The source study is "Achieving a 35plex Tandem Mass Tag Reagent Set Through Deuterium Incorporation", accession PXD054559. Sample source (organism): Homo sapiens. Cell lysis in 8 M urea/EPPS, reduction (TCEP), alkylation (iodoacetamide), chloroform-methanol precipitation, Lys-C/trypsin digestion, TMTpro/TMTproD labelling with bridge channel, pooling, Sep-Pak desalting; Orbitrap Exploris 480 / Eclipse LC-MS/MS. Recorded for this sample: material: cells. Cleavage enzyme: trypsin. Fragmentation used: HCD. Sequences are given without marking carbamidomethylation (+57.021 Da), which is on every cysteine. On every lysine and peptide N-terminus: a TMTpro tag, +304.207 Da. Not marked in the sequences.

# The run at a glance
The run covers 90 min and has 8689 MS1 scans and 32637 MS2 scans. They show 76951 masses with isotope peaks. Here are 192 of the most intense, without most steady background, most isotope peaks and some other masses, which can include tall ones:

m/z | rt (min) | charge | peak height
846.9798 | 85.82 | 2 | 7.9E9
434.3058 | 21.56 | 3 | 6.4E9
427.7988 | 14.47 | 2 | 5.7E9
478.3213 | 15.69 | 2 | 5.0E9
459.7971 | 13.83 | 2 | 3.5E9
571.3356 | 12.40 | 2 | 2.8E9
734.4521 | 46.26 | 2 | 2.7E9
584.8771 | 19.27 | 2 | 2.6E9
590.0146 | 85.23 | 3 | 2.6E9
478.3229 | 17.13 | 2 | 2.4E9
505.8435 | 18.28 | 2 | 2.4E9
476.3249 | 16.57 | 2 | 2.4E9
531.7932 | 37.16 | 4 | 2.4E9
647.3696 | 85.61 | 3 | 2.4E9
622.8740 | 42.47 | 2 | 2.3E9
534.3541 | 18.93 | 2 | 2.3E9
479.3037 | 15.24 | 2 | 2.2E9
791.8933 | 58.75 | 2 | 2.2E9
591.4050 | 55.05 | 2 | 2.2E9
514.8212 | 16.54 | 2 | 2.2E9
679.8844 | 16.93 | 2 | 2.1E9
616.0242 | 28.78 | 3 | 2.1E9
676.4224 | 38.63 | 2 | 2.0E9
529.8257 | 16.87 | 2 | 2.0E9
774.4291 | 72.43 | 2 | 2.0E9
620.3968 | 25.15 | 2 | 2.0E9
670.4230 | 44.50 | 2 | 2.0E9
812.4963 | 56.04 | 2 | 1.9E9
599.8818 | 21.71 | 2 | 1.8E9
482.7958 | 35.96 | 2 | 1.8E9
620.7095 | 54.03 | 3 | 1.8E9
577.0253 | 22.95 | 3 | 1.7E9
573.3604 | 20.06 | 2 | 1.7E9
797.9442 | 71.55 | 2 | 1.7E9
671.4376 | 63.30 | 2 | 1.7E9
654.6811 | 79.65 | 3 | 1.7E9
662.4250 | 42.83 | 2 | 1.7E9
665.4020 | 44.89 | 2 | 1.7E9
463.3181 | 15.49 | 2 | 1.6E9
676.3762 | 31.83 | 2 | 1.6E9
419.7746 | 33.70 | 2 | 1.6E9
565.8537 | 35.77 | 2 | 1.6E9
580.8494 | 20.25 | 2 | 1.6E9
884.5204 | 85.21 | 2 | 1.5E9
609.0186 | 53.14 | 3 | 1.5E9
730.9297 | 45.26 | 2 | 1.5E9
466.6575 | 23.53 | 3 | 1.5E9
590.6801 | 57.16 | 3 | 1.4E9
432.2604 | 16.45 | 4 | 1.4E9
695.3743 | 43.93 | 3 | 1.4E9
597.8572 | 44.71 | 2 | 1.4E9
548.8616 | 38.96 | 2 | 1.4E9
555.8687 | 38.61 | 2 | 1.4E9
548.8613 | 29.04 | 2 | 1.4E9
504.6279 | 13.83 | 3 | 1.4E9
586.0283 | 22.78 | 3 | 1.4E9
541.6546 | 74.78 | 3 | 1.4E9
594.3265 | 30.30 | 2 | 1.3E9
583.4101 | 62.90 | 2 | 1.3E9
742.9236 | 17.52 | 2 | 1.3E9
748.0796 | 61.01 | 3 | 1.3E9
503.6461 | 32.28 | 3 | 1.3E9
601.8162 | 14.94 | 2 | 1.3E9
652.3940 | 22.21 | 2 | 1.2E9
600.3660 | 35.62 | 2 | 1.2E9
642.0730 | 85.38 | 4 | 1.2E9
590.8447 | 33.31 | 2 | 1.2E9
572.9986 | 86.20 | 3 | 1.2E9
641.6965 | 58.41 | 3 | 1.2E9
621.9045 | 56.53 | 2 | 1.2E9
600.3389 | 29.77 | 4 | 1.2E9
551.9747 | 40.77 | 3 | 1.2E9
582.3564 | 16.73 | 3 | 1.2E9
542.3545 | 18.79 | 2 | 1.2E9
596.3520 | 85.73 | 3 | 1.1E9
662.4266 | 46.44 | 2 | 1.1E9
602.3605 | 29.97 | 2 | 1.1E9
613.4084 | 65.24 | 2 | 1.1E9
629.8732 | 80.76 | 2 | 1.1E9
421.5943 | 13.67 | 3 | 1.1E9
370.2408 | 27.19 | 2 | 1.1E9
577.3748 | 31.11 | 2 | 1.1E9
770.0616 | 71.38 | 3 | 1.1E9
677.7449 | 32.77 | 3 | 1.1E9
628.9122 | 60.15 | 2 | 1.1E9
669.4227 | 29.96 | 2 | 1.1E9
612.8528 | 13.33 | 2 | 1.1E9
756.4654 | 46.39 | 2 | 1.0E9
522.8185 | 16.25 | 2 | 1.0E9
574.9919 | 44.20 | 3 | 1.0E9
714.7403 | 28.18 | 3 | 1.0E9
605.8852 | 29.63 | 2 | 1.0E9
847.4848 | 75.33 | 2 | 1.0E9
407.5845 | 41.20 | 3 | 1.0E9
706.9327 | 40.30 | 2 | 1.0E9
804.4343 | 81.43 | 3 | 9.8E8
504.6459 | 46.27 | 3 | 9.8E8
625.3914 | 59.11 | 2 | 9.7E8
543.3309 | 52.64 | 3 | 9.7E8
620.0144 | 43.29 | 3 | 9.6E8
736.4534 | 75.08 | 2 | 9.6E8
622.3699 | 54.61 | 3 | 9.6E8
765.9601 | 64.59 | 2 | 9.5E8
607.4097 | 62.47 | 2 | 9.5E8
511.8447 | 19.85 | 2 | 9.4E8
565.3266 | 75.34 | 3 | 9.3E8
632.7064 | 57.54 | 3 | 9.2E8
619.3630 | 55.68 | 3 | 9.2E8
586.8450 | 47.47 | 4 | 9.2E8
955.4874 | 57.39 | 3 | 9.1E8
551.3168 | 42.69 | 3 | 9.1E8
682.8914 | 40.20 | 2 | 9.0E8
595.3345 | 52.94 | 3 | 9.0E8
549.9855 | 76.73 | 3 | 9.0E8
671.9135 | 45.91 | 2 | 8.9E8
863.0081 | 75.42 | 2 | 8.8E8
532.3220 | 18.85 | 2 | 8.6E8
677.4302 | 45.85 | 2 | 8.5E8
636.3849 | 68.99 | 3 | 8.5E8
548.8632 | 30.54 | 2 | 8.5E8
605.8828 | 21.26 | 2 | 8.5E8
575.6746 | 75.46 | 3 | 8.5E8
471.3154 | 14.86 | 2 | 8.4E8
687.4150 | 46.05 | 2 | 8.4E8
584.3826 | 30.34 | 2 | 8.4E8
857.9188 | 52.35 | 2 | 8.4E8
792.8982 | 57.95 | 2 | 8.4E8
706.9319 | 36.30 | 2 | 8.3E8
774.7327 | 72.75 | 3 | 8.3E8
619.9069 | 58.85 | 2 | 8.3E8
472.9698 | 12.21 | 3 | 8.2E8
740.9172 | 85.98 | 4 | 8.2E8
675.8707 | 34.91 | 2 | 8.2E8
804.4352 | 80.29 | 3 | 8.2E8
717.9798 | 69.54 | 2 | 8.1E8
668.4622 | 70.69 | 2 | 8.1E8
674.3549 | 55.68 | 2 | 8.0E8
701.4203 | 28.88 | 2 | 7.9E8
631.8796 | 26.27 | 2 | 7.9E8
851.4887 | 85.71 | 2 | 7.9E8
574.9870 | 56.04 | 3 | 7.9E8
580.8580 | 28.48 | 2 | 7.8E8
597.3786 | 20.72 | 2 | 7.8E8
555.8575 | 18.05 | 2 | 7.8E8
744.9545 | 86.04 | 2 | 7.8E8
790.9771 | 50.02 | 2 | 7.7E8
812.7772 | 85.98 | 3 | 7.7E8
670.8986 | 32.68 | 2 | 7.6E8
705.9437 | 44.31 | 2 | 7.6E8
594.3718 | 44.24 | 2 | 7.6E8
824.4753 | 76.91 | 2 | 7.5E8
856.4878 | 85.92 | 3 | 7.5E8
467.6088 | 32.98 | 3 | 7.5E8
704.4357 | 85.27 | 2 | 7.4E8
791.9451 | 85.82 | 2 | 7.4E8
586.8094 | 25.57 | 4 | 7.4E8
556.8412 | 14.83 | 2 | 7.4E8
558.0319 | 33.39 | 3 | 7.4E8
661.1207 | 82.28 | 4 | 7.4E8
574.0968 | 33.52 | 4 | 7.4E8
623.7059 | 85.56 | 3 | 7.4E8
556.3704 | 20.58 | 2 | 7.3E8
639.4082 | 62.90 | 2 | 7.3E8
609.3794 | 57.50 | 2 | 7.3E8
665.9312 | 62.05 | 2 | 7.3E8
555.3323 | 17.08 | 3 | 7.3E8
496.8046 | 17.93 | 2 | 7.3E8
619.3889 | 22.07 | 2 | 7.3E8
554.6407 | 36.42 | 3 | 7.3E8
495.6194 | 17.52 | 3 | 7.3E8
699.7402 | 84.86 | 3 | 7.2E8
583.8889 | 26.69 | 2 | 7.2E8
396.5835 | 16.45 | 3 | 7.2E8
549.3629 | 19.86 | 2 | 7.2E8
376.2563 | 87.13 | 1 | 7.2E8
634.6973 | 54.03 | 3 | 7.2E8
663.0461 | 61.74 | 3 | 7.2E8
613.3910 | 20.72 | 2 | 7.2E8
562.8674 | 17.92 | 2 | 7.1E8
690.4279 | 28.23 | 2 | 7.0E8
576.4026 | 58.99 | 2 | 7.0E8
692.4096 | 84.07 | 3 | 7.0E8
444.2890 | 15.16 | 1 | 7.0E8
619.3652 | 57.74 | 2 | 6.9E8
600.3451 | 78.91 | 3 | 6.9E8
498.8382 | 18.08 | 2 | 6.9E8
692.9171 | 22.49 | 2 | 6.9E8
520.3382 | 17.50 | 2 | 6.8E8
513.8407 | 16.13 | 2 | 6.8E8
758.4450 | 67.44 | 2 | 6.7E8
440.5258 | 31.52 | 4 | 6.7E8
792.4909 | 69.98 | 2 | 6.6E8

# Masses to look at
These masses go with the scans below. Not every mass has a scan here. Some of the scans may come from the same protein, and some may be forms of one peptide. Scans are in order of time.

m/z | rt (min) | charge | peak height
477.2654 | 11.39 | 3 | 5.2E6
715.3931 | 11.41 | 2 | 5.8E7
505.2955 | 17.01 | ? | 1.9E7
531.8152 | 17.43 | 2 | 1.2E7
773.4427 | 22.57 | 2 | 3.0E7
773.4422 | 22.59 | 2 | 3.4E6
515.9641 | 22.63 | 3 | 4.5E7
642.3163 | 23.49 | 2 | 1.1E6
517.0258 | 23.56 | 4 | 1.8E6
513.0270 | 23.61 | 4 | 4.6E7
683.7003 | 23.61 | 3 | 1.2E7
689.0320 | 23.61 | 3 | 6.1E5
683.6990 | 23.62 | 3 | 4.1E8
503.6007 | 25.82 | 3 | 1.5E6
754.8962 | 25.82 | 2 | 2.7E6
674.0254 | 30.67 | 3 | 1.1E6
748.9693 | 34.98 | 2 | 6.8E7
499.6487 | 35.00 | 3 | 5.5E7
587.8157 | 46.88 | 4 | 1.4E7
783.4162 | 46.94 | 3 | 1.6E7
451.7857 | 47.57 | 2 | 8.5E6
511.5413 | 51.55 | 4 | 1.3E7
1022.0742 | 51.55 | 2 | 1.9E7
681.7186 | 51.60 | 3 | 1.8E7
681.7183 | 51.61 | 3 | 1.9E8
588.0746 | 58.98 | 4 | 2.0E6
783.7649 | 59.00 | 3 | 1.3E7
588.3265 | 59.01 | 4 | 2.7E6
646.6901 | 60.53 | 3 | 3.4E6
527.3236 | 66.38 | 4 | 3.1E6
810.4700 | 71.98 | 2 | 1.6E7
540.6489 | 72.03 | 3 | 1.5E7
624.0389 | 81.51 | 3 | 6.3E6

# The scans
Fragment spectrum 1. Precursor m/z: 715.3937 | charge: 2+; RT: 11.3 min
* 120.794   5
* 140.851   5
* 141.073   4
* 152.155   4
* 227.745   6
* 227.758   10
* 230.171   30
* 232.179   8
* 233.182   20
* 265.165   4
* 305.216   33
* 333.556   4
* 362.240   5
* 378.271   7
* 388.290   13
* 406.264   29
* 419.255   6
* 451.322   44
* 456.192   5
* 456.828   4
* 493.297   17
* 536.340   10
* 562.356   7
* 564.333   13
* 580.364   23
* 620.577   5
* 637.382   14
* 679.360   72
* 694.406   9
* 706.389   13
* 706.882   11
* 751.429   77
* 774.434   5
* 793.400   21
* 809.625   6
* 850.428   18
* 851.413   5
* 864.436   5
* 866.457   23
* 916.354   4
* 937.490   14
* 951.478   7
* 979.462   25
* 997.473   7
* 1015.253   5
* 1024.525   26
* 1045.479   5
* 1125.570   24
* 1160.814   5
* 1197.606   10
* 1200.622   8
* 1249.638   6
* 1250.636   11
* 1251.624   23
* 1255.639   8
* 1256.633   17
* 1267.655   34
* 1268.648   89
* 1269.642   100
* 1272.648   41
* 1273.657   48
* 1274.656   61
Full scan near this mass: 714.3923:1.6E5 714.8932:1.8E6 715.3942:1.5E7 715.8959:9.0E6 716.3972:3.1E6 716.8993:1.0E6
Proposed peptides:
1) TSADGNEK - 0.99
From: 14-3-3 protein gamma (YWHAG, P61981)
Assigned peaks:
ion	m/z
y1	451.322
y2	580.364
y3	694.406
y4	751.429
y5	866.457
y6	937.490
y7	1024.525
b1	406.264
b2	493.297
b3	564.333
b4	679.360
b6	850.428
b7	979.462
y2-H2O	562.356
a1	378.271
a3	536.340
a7	951.478
parent-H2O++	706.389
parent-NH3++	706.882
cleaved tag	305.216

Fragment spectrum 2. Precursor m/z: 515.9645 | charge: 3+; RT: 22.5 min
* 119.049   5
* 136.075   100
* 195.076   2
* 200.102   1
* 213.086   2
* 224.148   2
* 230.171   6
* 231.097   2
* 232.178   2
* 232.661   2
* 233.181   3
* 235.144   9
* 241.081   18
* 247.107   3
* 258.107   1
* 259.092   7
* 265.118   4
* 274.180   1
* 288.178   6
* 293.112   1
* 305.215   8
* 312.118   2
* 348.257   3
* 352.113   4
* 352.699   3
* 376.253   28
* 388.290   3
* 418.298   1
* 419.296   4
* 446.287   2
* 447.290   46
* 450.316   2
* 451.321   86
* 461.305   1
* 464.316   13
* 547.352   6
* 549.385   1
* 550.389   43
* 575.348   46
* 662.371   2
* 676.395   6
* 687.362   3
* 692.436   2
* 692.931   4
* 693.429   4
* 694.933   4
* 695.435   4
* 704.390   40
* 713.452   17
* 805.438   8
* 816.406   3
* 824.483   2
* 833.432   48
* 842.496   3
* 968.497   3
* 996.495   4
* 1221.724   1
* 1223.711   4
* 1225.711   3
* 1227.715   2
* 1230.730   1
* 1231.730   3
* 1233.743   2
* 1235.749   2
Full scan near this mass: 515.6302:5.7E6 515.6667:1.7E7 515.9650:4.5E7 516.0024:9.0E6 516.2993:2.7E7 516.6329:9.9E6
Proposed peptides:
1) AAQEEYVK - 0.99
From: Fructose-bisphosphate aldolase A (ALDOA, P04075)
Assigned peaks:
ion	m/z
y1	451.321
y2	550.389
y3	713.452
y4	842.496
b1	376.253
b2	447.290
b3	575.348
b4	704.390
b5	833.432
b6	996.495
y4-H2O	824.483
b4-NH3	687.362
b5-NH3	816.406
a1	348.257
a2	419.296
a3	547.352
a4	676.395
a5	805.438
a6	968.497
AQ internal	200.102
EE-CO internal	231.097
EE-H2O internal	241.081
QE internal	258.107
EE internal	259.092
EY-CO internal	265.118
EY internal	293.112
imm Y	136.075
cleaved tag	305.215

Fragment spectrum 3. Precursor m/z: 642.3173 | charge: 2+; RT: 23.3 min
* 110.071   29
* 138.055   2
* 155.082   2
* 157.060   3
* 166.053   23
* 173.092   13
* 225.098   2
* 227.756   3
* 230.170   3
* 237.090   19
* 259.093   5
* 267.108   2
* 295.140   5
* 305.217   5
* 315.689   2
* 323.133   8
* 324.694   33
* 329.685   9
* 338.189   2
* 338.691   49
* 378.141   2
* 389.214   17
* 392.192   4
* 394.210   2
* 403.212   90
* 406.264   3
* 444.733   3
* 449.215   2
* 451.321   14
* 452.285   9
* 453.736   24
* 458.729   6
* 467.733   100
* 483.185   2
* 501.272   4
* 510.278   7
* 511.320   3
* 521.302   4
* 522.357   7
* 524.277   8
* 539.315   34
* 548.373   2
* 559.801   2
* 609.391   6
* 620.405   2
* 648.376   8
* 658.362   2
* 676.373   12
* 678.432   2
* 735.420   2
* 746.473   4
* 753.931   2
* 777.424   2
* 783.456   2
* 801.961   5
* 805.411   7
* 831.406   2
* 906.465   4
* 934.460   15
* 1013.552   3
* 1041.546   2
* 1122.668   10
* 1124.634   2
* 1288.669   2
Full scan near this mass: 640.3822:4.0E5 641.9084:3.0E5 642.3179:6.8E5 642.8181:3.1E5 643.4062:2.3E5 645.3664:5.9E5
Proposed peptides:
1) FSHEEIAM[Oxidation] - 0.99
From: Fructose-bisphosphate aldolase A (ALDOA, P04075)
Assigned peaks:
ion	m/z
y1	166.053
y2	237.090
b1	452.285
b2	539.315
b3	676.373
b4	805.411
b4++	403.212
b5	934.460
b5++	467.733
b6++	524.277
b7++	559.801
y2-CH4SO	173.092
b2-H2O	521.302
b3-H2O	658.362
b4-H2O++	394.210
b5-H2O++	458.729
a2	511.320
a3	648.376
a4	777.424
a5	906.465
SH internal	225.098
EE internal	259.093
HE internal	267.108
SHEE internal	483.185
imm H	110.071
cleaved tag	305.217

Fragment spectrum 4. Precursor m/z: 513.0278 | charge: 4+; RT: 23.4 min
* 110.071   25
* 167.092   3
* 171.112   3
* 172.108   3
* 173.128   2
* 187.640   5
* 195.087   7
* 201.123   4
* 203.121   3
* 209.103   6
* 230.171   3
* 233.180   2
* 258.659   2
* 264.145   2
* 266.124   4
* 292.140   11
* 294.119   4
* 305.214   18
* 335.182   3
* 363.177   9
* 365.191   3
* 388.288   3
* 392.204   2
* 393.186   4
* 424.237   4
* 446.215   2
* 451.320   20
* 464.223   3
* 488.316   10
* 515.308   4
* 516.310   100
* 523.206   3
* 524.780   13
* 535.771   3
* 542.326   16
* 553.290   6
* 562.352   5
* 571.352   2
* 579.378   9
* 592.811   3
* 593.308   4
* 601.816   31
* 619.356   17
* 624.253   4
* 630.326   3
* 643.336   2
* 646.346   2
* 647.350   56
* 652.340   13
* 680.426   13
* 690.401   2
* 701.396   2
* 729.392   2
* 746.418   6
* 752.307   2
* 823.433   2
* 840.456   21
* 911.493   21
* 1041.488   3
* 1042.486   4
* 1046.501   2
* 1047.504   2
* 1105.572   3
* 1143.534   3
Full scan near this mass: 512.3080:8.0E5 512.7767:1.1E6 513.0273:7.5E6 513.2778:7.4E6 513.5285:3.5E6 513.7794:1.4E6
Proposed peptides:
1) PNMVTPGHACTQK - 0.99
From: Fructose-bisphosphate aldolase A (ALDOA, P04075)
Assigned peaks:
ion	m/z
y1	451.320
y2	579.378
y3	680.426
y4	840.456
y5	911.493
y6++	524.780
y7	1105.572
y7++	553.290
y8++	601.816
y9++	652.340
b2	516.310
b3	647.350
b4	746.418
y2-NH3	562.352
y4-NH3	823.433
y8-H2O++	592.811
y8-NH3++	593.308
y9-H2O++	643.336
b3-NH3	630.326
b4-NH3	729.392
a2	488.316
a3	619.356
GH-CO internal	167.092
VT-CO internal	173.128
GH internal	195.087
VT internal	201.123
HA internal	209.103
GHA internal	266.124
PGH internal	292.140
PGHA internal	363.177
TPGH internal	393.186
PGHAC internal	523.206
PGHACT internal	624.253
imm H	110.071
cleaved tag	305.214

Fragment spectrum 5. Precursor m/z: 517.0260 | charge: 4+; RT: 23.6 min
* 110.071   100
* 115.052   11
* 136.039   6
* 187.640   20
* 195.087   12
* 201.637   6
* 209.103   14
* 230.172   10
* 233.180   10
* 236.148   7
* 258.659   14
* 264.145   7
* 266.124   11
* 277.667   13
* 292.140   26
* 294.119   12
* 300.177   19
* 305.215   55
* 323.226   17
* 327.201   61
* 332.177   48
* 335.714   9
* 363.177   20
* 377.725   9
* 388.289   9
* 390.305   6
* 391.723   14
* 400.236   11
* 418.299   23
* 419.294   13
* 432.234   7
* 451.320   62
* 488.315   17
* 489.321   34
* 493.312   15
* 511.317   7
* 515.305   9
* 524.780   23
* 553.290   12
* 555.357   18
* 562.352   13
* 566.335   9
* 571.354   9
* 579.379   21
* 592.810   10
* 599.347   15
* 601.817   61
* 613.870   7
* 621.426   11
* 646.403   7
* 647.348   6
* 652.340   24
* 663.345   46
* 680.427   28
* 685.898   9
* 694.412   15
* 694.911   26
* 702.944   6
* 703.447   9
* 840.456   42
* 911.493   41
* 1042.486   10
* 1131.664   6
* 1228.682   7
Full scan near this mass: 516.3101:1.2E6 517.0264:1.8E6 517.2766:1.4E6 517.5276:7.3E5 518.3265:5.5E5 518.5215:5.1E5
Relative to scan 4, this peptide measures about 15.99 Da heavier. The peaks in common include scan 4's y2, y3, y4, y5, y6++, y7++, y8++ and y9++. Shifted by that mass: that scan's b3 to 663.345.
Proposed peptides:
1) PNM[Oxidation]VTPGHACTQK - 0.99
From: Fructose-bisphosphate aldolase A (ALDOA, P04075)
Assigned peaks:
ion	m/z
y1	451.320
y2	579.379
y3	680.427
y4	840.456
y5	911.493
y6++	524.780
y7++	553.290
y8++	601.817
y9++	652.340
b3	663.345
y2-NH3	562.352
y8-H2O++	592.810
b3-CH4SO	599.347
a2	488.315
GH internal	195.087
HA internal	209.103
GHA internal	266.124
PGH internal	292.140
PGHA internal	363.177
imm H	110.071
cleaved tag	305.215

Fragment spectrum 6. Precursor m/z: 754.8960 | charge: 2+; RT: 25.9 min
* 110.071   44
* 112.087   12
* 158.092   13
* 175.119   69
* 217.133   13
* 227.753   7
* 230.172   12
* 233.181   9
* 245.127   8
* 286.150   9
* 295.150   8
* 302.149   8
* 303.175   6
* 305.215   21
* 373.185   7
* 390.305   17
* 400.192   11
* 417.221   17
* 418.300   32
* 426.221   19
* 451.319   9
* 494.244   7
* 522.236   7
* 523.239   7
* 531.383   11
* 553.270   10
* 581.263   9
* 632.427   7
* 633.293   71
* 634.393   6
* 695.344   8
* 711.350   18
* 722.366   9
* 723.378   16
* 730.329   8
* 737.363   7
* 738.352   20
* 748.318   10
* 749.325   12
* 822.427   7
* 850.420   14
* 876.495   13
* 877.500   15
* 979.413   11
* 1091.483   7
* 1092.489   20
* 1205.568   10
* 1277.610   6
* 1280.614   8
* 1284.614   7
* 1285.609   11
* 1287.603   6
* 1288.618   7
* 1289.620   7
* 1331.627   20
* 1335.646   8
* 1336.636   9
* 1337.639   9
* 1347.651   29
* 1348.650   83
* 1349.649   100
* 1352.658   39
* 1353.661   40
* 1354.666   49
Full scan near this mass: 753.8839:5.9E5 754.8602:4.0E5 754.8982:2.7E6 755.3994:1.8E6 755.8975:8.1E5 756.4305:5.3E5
Proposed peptides:
1) LLTEDSENQR - 0.99
From: Transcription factor E2F3 (E2F3, O00716)
Assigned peaks:
ion	m/z
y1	175.119
y2	303.175
y3	417.221
y5	633.293
y6	748.318
y9	1091.483
b1	418.300
b2	531.383
b3	632.427
b5	876.495
y1-NH3	158.092
y2-NH3	286.150
y3-NH3	400.192
a1	390.305
imm R-NH3	112.087
cleaved tag	305.215

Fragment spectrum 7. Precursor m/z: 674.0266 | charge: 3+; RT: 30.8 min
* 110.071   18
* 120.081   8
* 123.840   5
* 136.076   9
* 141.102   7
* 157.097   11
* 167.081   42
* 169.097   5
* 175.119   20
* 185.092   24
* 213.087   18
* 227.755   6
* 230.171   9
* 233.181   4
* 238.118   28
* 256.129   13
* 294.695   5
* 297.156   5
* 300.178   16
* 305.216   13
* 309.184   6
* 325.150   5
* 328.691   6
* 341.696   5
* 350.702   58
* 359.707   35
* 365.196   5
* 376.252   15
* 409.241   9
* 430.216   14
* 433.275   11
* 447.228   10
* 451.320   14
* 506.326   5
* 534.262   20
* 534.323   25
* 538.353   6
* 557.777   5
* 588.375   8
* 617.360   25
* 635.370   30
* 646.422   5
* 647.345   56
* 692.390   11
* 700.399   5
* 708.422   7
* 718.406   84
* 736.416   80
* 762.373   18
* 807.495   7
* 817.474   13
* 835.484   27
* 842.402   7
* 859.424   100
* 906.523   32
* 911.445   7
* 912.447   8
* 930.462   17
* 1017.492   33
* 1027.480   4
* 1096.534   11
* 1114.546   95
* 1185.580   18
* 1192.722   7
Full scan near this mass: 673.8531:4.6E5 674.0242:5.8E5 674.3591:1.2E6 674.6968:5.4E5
Proposed peptides:
1) AGTTTVAPSAPDISANSR - 0.99
From: Little elongation complex subunit 2 (ICE2, Q659A1)
Assigned peaks:
ion	m/z
y1	175.119
y4	447.228
y5	534.262
y6	647.345
y7	762.373
y8	859.424
y8++	430.216
y9	930.462
y10	1017.492
y11	1114.546
y11++	557.777
y12	1185.580
b1	376.252
b2	433.275
b3	534.323
b4	635.370
b5	736.416
b6	835.484
b7	906.523
y8-NH3	842.402
y9-H2O	912.447
y11-H2O	1096.534
b4-H2O	617.360
b5-H2O	718.406
b6-H2O	817.474
a3	506.326
a5	708.422
AP-CO internal	141.102
PS-CO internal	157.097
PS-H2O internal	167.081
AP internal	169.097
PS internal	185.092
PD internal	213.087
APS-H2O internal	238.118
APS internal	256.129
cleaved tag	305.216

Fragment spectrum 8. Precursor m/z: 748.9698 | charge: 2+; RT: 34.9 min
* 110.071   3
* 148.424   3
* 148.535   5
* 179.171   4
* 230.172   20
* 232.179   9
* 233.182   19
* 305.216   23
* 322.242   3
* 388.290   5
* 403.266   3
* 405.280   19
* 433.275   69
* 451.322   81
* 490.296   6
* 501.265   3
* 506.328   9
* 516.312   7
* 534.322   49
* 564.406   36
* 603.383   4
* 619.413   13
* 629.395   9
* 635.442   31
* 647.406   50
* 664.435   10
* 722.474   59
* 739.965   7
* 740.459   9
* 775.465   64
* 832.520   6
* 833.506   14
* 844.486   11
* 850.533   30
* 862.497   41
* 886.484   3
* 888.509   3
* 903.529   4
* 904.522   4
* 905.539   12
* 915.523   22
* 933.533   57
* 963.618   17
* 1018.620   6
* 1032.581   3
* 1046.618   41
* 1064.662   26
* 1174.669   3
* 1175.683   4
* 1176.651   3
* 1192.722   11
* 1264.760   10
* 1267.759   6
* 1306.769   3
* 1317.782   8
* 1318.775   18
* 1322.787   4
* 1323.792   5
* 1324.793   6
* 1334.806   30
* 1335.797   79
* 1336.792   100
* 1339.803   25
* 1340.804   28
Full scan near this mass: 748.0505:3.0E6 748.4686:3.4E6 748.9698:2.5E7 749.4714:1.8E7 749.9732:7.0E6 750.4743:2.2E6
Proposed peptides:
1) QTLQSAIK - 0.99
From: Isoform 2 of Protein phosphatase 3 catalytic subunit alpha (PPP3CA, Q08209-2)
Assigned peaks:
ion	m/z
y1	451.322
y2	564.406
y3	635.442
y4	722.474
y5	850.533
y6	963.618
y7	1064.662
b1	433.275
b2	534.322
b3	647.406
b4	775.465
b5	862.497
b6	933.533
b7	1046.618
y5-H2O	832.520
y5-NH3	833.506
b2-H2O	516.312
b3-H2O	629.395
b5-H2O	844.486
b6-H2O	915.523
a1	405.280
a2	506.328
a3	619.413
a6	905.539
a7	1018.620
parent-H2O++	739.965
parent-NH3++	740.459
cleaved tag	305.216

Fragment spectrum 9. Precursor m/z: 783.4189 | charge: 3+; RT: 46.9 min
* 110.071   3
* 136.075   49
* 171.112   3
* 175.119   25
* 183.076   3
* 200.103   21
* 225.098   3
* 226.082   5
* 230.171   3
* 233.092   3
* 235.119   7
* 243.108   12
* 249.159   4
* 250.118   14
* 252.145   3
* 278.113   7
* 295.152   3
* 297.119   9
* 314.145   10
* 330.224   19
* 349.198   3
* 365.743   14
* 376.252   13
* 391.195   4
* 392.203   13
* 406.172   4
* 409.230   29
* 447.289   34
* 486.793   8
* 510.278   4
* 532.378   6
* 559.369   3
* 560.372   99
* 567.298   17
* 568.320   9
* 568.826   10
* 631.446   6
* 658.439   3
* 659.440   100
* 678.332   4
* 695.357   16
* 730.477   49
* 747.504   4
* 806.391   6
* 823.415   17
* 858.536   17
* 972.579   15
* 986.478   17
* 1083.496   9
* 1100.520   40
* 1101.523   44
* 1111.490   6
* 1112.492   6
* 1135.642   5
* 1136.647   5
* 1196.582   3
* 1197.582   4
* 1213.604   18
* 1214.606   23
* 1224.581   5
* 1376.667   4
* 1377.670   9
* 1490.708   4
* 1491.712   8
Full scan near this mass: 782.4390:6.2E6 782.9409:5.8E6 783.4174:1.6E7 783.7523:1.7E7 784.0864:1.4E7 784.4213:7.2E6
Proposed peptides:
1) AALVAQNYINYQQGTPHR - 0.99
From: Latexin (LXN, Q9BS40)
Assigned peaks:
ion	m/z
y1	175.119
y3	409.230
y4	510.278
y5	567.298
y6	695.357
y7	823.415
y8	986.478
y9	1100.520
y10	1213.604
y11	1376.667
y12	1490.708
b1	376.252
b2	447.289
b3	560.372
b4	659.440
b5	730.477
b6	858.536
b7	972.579
b8	1135.642
y2-NH3	295.152
y3-NH3	392.203
y6-NH3	678.332
y7-NH3	806.391
y9-NH3	1083.496
y10-NH3	1196.582
a3	532.378
a4	631.446
VA internal	171.112
AQ internal	200.103
PH internal	235.119
QN internal	243.108
NY-CO internal	250.118
NY internal	278.113
AQN internal	314.145
NYI internal	391.195
QNY internal	406.172
imm H	110.071
imm Y	136.075
y9 isotope	1101.523
b8 isotope	1136.647
y10-NH3 isotope	1197.582
y10 isotope	1214.606

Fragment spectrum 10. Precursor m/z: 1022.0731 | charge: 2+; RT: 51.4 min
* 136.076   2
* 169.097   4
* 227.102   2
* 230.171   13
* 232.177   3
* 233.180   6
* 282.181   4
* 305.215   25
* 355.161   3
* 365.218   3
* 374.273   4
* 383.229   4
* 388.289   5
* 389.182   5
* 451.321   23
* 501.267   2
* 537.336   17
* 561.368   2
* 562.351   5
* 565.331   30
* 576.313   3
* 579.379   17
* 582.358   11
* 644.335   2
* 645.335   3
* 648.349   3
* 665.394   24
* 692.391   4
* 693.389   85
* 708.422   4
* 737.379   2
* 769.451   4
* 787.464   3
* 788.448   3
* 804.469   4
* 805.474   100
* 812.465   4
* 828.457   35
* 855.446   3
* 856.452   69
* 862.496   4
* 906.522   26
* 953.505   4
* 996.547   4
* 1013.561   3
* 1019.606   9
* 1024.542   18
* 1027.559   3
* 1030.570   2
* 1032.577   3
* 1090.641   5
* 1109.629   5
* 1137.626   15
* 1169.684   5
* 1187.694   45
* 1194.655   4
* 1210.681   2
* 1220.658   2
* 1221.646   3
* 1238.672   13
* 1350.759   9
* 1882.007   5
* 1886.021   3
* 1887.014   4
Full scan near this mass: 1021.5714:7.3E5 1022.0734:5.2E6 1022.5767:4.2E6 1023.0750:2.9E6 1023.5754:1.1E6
Proposed peptides:
1) PYQYPALTPEQK - 0.99
From: Fructose-bisphosphate aldolase A (ALDOA, P04075)
Assigned peaks:
ion	m/z
y1	451.321
y2	579.379
y3	708.422
y4	805.474
y5	906.522
y6	1019.606
y7	1090.641
y8	1187.694
y9	1350.759
b2	565.331
b3	693.389
b4	856.452
b5	953.505
b6	1024.542
b7	1137.626
b8	1238.672
y2-H2O	561.368
y2-NH3	562.351
y4-H2O	787.464
y4-NH3	788.448
y8-H2O	1169.684
b8-H2O	1220.658
b8-NH3	1221.646
a1	374.273
a2	537.336
a3	665.394
a4	828.457
a6	996.547
a7	1109.629
a8	1210.681
parent-NH3++	1013.561
PA internal	169.097
PE internal	227.102
PAL internal	282.181
PEQ internal	355.161
PALT internal	383.229
QYP internal	389.182
imm Y	136.076
cleaved tag	305.215

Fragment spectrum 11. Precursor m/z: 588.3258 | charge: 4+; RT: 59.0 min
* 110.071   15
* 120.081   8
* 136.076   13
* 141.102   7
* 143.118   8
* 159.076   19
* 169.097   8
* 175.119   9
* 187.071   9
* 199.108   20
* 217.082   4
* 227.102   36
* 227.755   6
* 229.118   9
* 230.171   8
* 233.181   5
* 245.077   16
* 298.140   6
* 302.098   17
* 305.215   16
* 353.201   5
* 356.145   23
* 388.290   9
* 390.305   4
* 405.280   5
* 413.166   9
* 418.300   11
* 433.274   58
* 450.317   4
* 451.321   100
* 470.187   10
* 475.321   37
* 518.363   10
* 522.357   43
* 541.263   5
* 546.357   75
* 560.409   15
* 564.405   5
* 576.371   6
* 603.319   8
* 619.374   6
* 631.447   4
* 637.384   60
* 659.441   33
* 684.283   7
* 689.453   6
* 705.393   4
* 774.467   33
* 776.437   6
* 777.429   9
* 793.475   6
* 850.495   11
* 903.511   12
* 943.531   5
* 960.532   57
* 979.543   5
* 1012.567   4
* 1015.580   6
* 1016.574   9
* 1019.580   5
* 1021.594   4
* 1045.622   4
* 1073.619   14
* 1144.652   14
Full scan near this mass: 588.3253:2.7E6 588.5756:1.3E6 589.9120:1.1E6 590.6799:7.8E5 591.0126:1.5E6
Proposed peptides:
1) QLIDEGIAPEEGGVDAK isolated at M+1 - 0.99
From: Zinc finger C3HC-type protein 1 (ZC3HC1, Q86WB0)
Assigned peaks:
ion	m/z
y1	451.321
y2	522.357
y3	637.384
y5	793.475
y6	850.495
y7	979.543
y9++	603.319
b1	433.274
b2	546.357
b3	659.441
b4	774.467
b5	903.511
b6	960.532
b7	1073.619
b8	1144.652
y3-H2O	619.374
a1	405.280
a2	518.363
a3	631.447
a7	1045.622
AP-CO internal	141.102
EG-CO internal	159.076
AP internal	169.097
EG internal	187.071
PE-CO internal	199.108
DE-CO internal	217.082
PE internal	227.102
ID internal	229.118
DE internal	245.077
APE internal	298.140
DEG internal	302.098
PEE internal	356.145
PEEG internal	413.166
PEEGG internal	470.187
cleaved tag	305.215

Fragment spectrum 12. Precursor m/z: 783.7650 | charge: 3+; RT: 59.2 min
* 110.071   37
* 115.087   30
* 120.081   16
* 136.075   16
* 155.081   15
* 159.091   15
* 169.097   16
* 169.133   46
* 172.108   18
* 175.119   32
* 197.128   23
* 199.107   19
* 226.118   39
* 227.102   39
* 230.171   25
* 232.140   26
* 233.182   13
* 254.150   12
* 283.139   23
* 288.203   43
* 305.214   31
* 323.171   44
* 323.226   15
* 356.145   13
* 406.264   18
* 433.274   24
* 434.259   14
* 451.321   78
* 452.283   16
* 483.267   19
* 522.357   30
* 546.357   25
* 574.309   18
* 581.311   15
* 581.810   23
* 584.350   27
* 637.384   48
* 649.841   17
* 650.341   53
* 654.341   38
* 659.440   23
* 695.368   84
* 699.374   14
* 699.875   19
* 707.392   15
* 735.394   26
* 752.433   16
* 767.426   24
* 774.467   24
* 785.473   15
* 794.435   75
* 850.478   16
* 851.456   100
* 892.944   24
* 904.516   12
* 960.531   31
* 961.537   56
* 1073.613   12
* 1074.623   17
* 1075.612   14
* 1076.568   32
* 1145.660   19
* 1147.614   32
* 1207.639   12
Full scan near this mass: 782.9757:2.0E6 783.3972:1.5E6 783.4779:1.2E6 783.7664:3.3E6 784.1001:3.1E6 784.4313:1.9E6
Proposed peptides:
1) QLIDEGIAPEEGGVDAK - 0.99
From: Zinc finger C3HC-type protein 1 (ZC3HC1, Q86WB0)
Assigned peaks:
ion	m/z
y1	451.321
y2	522.357
y3	637.384
b1	433.274
b2	546.357
b3	659.440
b4	774.467
b6	960.531
b7	1073.613
PEE internal	356.145
cleaved tag	305.214

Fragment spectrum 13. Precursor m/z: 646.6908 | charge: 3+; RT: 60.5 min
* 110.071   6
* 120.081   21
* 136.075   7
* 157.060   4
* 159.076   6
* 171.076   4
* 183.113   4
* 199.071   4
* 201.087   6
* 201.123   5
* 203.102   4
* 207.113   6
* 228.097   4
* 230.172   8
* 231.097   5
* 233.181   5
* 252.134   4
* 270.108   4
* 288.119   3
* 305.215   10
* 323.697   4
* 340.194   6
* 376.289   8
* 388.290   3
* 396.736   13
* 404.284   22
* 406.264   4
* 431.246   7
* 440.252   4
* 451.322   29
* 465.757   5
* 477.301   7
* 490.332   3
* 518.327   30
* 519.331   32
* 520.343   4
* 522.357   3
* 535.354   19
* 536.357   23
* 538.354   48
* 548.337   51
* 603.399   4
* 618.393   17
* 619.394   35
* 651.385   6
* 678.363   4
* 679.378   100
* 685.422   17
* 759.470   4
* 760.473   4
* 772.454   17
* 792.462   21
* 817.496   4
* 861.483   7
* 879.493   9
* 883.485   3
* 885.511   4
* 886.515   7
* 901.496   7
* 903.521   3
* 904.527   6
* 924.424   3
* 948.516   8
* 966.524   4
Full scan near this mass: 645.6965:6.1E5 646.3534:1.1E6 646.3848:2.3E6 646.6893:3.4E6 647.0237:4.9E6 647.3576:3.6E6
Proposed peptides:
1) TAAMLSSAESFSK - 0.99
From: Syntaxin-binding protein 5 (STXBP5, Q5T5C0)
Assigned peaks:
ion	m/z
y1	451.322
y2	538.354
y3	685.422
y4	772.454
y5	901.496
b1	406.264
b2	477.301
b3	548.337
b4	679.378
b5	792.462
b6	879.493
b7	966.524
y5-H2O	883.485
b6-H2O	861.483
b7-H2O	948.516
a3	520.343
a4	651.385
SA internal	159.076
LS-H2O internal	183.113
AE internal	201.087
LS internal	201.123
SAE-H2O internal	270.108
SAE internal	288.119
imm F	120.081
cleaved tag	305.215

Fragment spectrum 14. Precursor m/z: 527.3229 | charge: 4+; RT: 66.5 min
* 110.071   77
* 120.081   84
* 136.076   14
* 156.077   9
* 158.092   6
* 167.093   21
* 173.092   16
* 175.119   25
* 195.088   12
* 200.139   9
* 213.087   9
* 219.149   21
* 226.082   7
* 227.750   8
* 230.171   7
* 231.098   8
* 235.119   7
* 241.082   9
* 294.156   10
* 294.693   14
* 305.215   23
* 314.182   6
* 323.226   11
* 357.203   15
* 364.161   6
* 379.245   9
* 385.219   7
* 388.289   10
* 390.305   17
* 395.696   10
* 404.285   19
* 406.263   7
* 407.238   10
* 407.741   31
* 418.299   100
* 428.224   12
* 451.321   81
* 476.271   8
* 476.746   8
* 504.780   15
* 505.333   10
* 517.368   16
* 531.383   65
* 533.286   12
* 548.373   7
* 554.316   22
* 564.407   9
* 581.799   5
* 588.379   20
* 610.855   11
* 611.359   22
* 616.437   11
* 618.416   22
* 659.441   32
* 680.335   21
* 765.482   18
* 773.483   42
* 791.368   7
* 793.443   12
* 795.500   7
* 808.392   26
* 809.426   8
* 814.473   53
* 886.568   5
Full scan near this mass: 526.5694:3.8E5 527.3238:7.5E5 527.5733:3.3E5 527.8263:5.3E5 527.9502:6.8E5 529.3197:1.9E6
Proposed peptides:
1) LLQNLLVGHPEHK - 0.99
From: Hsp70-binding protein 1 (HSPBP1, Q9NZL4)
Assigned peaks:
ion	m/z
y1	451.321
y2	588.379
y2++	294.693
y4	814.473
y4++	407.741
y5++	476.271
y6++	504.780
y7++	554.316
y8++	610.855
b1	418.299
b2	531.383
b3	659.441
b4	773.483
b5	886.568
a1	390.305
GH-CO internal	167.093
GH internal	195.088
HP internal	235.119
VGH internal	294.156
HPE internal	364.161
LVGH internal	407.238
imm H	110.071
cleaved tag	305.215

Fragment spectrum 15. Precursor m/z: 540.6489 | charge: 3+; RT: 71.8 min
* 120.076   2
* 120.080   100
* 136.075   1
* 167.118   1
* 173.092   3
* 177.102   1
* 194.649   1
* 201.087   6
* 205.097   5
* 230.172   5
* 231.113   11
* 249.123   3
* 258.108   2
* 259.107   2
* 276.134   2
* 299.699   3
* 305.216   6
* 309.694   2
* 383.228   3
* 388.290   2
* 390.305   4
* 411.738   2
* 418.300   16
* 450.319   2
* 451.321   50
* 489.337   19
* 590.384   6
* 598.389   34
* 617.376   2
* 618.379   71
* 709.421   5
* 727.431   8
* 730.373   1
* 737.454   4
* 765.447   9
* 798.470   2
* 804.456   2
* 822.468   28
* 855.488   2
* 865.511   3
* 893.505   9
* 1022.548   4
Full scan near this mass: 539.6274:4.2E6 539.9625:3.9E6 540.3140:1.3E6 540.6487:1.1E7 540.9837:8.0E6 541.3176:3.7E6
Proposed peptides:
1) LAEFGAEFK - 0.99
From: Bis(monoacylglycero)phosphate synthase CLN5 (CLN5, O75503)
Assigned peaks:
ion	m/z
y1	451.321
y2	598.389
y2++	299.699
y3	727.431
y4	798.470
y5	855.488
b1	418.300
b2	489.337
b3	618.379
b4	765.447
b5	822.468
b6	893.505
b7	1022.548
y3-H2O	709.421
b5-H2O	804.456
a1	390.305
a3	590.384
a4	737.454
a6	865.511
AE-CO internal	173.092
FG-CO internal	177.102
AE internal	201.087
FG internal	205.097
GAE internal	258.108
FGA internal	276.134
imm F	120.080
cleaved tag	305.216

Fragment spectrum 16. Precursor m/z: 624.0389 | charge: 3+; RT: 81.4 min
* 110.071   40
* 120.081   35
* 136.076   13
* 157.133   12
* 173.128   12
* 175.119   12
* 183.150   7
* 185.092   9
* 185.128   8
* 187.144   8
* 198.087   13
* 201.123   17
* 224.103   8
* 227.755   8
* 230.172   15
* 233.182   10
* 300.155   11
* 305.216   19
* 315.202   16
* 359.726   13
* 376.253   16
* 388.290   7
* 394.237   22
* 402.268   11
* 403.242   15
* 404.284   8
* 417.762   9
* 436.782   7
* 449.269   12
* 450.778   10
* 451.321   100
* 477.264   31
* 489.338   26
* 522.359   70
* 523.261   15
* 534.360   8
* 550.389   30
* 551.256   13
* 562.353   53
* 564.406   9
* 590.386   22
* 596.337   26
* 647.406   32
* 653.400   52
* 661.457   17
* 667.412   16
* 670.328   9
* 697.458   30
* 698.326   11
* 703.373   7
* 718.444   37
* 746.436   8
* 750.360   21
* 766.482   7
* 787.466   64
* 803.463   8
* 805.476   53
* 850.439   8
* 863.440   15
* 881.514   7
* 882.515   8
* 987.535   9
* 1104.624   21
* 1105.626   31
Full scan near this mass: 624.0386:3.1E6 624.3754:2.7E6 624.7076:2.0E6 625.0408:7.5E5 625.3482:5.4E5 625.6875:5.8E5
Proposed peptides:
1) AITGASLADIMAK - 0.99
From: Large ribosomal subunit protein eL24 (RPL24, P83731)
Assigned peaks:
ion	m/z
y1	451.321
y2	522.359
y3	653.400
y4	766.482
y5	881.514
b1	376.253
b2	489.338
b3	590.386
b4	647.406
b5	718.444
b6	805.476
b9	1104.624
b6-H2O	787.466
LAD internal	300.155
cleaved tag	305.216
y5 isotope	882.515

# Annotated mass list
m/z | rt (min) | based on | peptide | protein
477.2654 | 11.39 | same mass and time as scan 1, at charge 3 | TSADGNEK | YWHAG
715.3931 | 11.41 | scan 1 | TSADGNEK | YWHAG
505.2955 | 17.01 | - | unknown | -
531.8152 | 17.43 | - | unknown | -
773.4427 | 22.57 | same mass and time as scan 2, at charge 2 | AAQEEYVK | ALDOA
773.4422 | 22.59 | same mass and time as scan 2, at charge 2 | AAQEEYVK | ALDOA
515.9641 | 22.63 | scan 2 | AAQEEYVK | ALDOA
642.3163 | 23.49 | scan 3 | FSHEEIAM[Oxidation] | ALDOA
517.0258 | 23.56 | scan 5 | PNM[Oxidation]VTPGHACTQK | ALDOA
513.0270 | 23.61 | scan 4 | PNMVTPGHACTQK | ALDOA
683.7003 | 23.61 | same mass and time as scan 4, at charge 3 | PNMVTPGHACTQK | ALDOA
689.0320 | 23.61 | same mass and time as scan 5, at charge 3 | PNM[Oxidation]VTPGHACTQK | ALDOA
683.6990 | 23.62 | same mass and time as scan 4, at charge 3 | PNMVTPGHACTQK | ALDOA
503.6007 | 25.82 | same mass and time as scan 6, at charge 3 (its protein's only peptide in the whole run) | LLTEDSENQR | E2F3 (rests on one peptide)
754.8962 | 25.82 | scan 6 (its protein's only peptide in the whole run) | LLTEDSENQR | E2F3 (rests on one peptide)
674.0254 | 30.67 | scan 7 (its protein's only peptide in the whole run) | AGTTTVAPSAPDISANSR | ICE2 (rests on one peptide)
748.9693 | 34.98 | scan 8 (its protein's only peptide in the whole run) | QTLQSAIK | PPP3CA (rests on one peptide)
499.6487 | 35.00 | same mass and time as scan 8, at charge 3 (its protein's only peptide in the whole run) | QTLQSAIK | PPP3CA (rests on one peptide)
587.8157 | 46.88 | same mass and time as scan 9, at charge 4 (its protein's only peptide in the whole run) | AALVAQNYINYQQGTPHR | LXN (rests on one peptide)
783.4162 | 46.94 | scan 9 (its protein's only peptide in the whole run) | AALVAQNYINYQQGTPHR | LXN (rests on one peptide)
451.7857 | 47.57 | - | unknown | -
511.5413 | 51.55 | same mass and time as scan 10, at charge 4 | PYQYPALTPEQK | ALDOA
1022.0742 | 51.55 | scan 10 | PYQYPALTPEQK | ALDOA
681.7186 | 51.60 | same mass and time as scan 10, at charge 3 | PYQYPALTPEQK | ALDOA
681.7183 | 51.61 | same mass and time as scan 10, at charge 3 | PYQYPALTPEQK | ALDOA
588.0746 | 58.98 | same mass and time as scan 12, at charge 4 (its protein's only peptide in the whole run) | QLIDEGIAPEEGGVDAK | ZC3HC1 (rests on one peptide)
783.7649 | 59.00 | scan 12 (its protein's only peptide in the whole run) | QLIDEGIAPEEGGVDAK | ZC3HC1 (rests on one peptide)
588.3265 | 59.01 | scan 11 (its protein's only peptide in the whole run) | QLIDEGIAPEEGGVDAK isolated at M+1 | ZC3HC1 (rests on one peptide)
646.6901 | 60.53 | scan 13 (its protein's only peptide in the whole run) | TAAMLSSAESFSK | STXBP5 (rests on one peptide)
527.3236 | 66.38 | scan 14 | LLQNLLVGHPEHK | HSPBP1
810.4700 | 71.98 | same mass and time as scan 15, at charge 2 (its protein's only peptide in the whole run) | LAEFGAEFK | CLN5 (rests on one peptide)
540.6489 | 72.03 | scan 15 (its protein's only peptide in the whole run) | LAEFGAEFK | CLN5 (rests on one peptide)
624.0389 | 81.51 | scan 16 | AITGASLADIMAK | RPL24

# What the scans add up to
- Scans 2, 3, 4, 5 and 10: 4 peptides of Fructose-bisphosphate aldolase A (ALDOA, P04075). These scans cover residues 2-13, 231-251 and 323-330 of its 364 residues.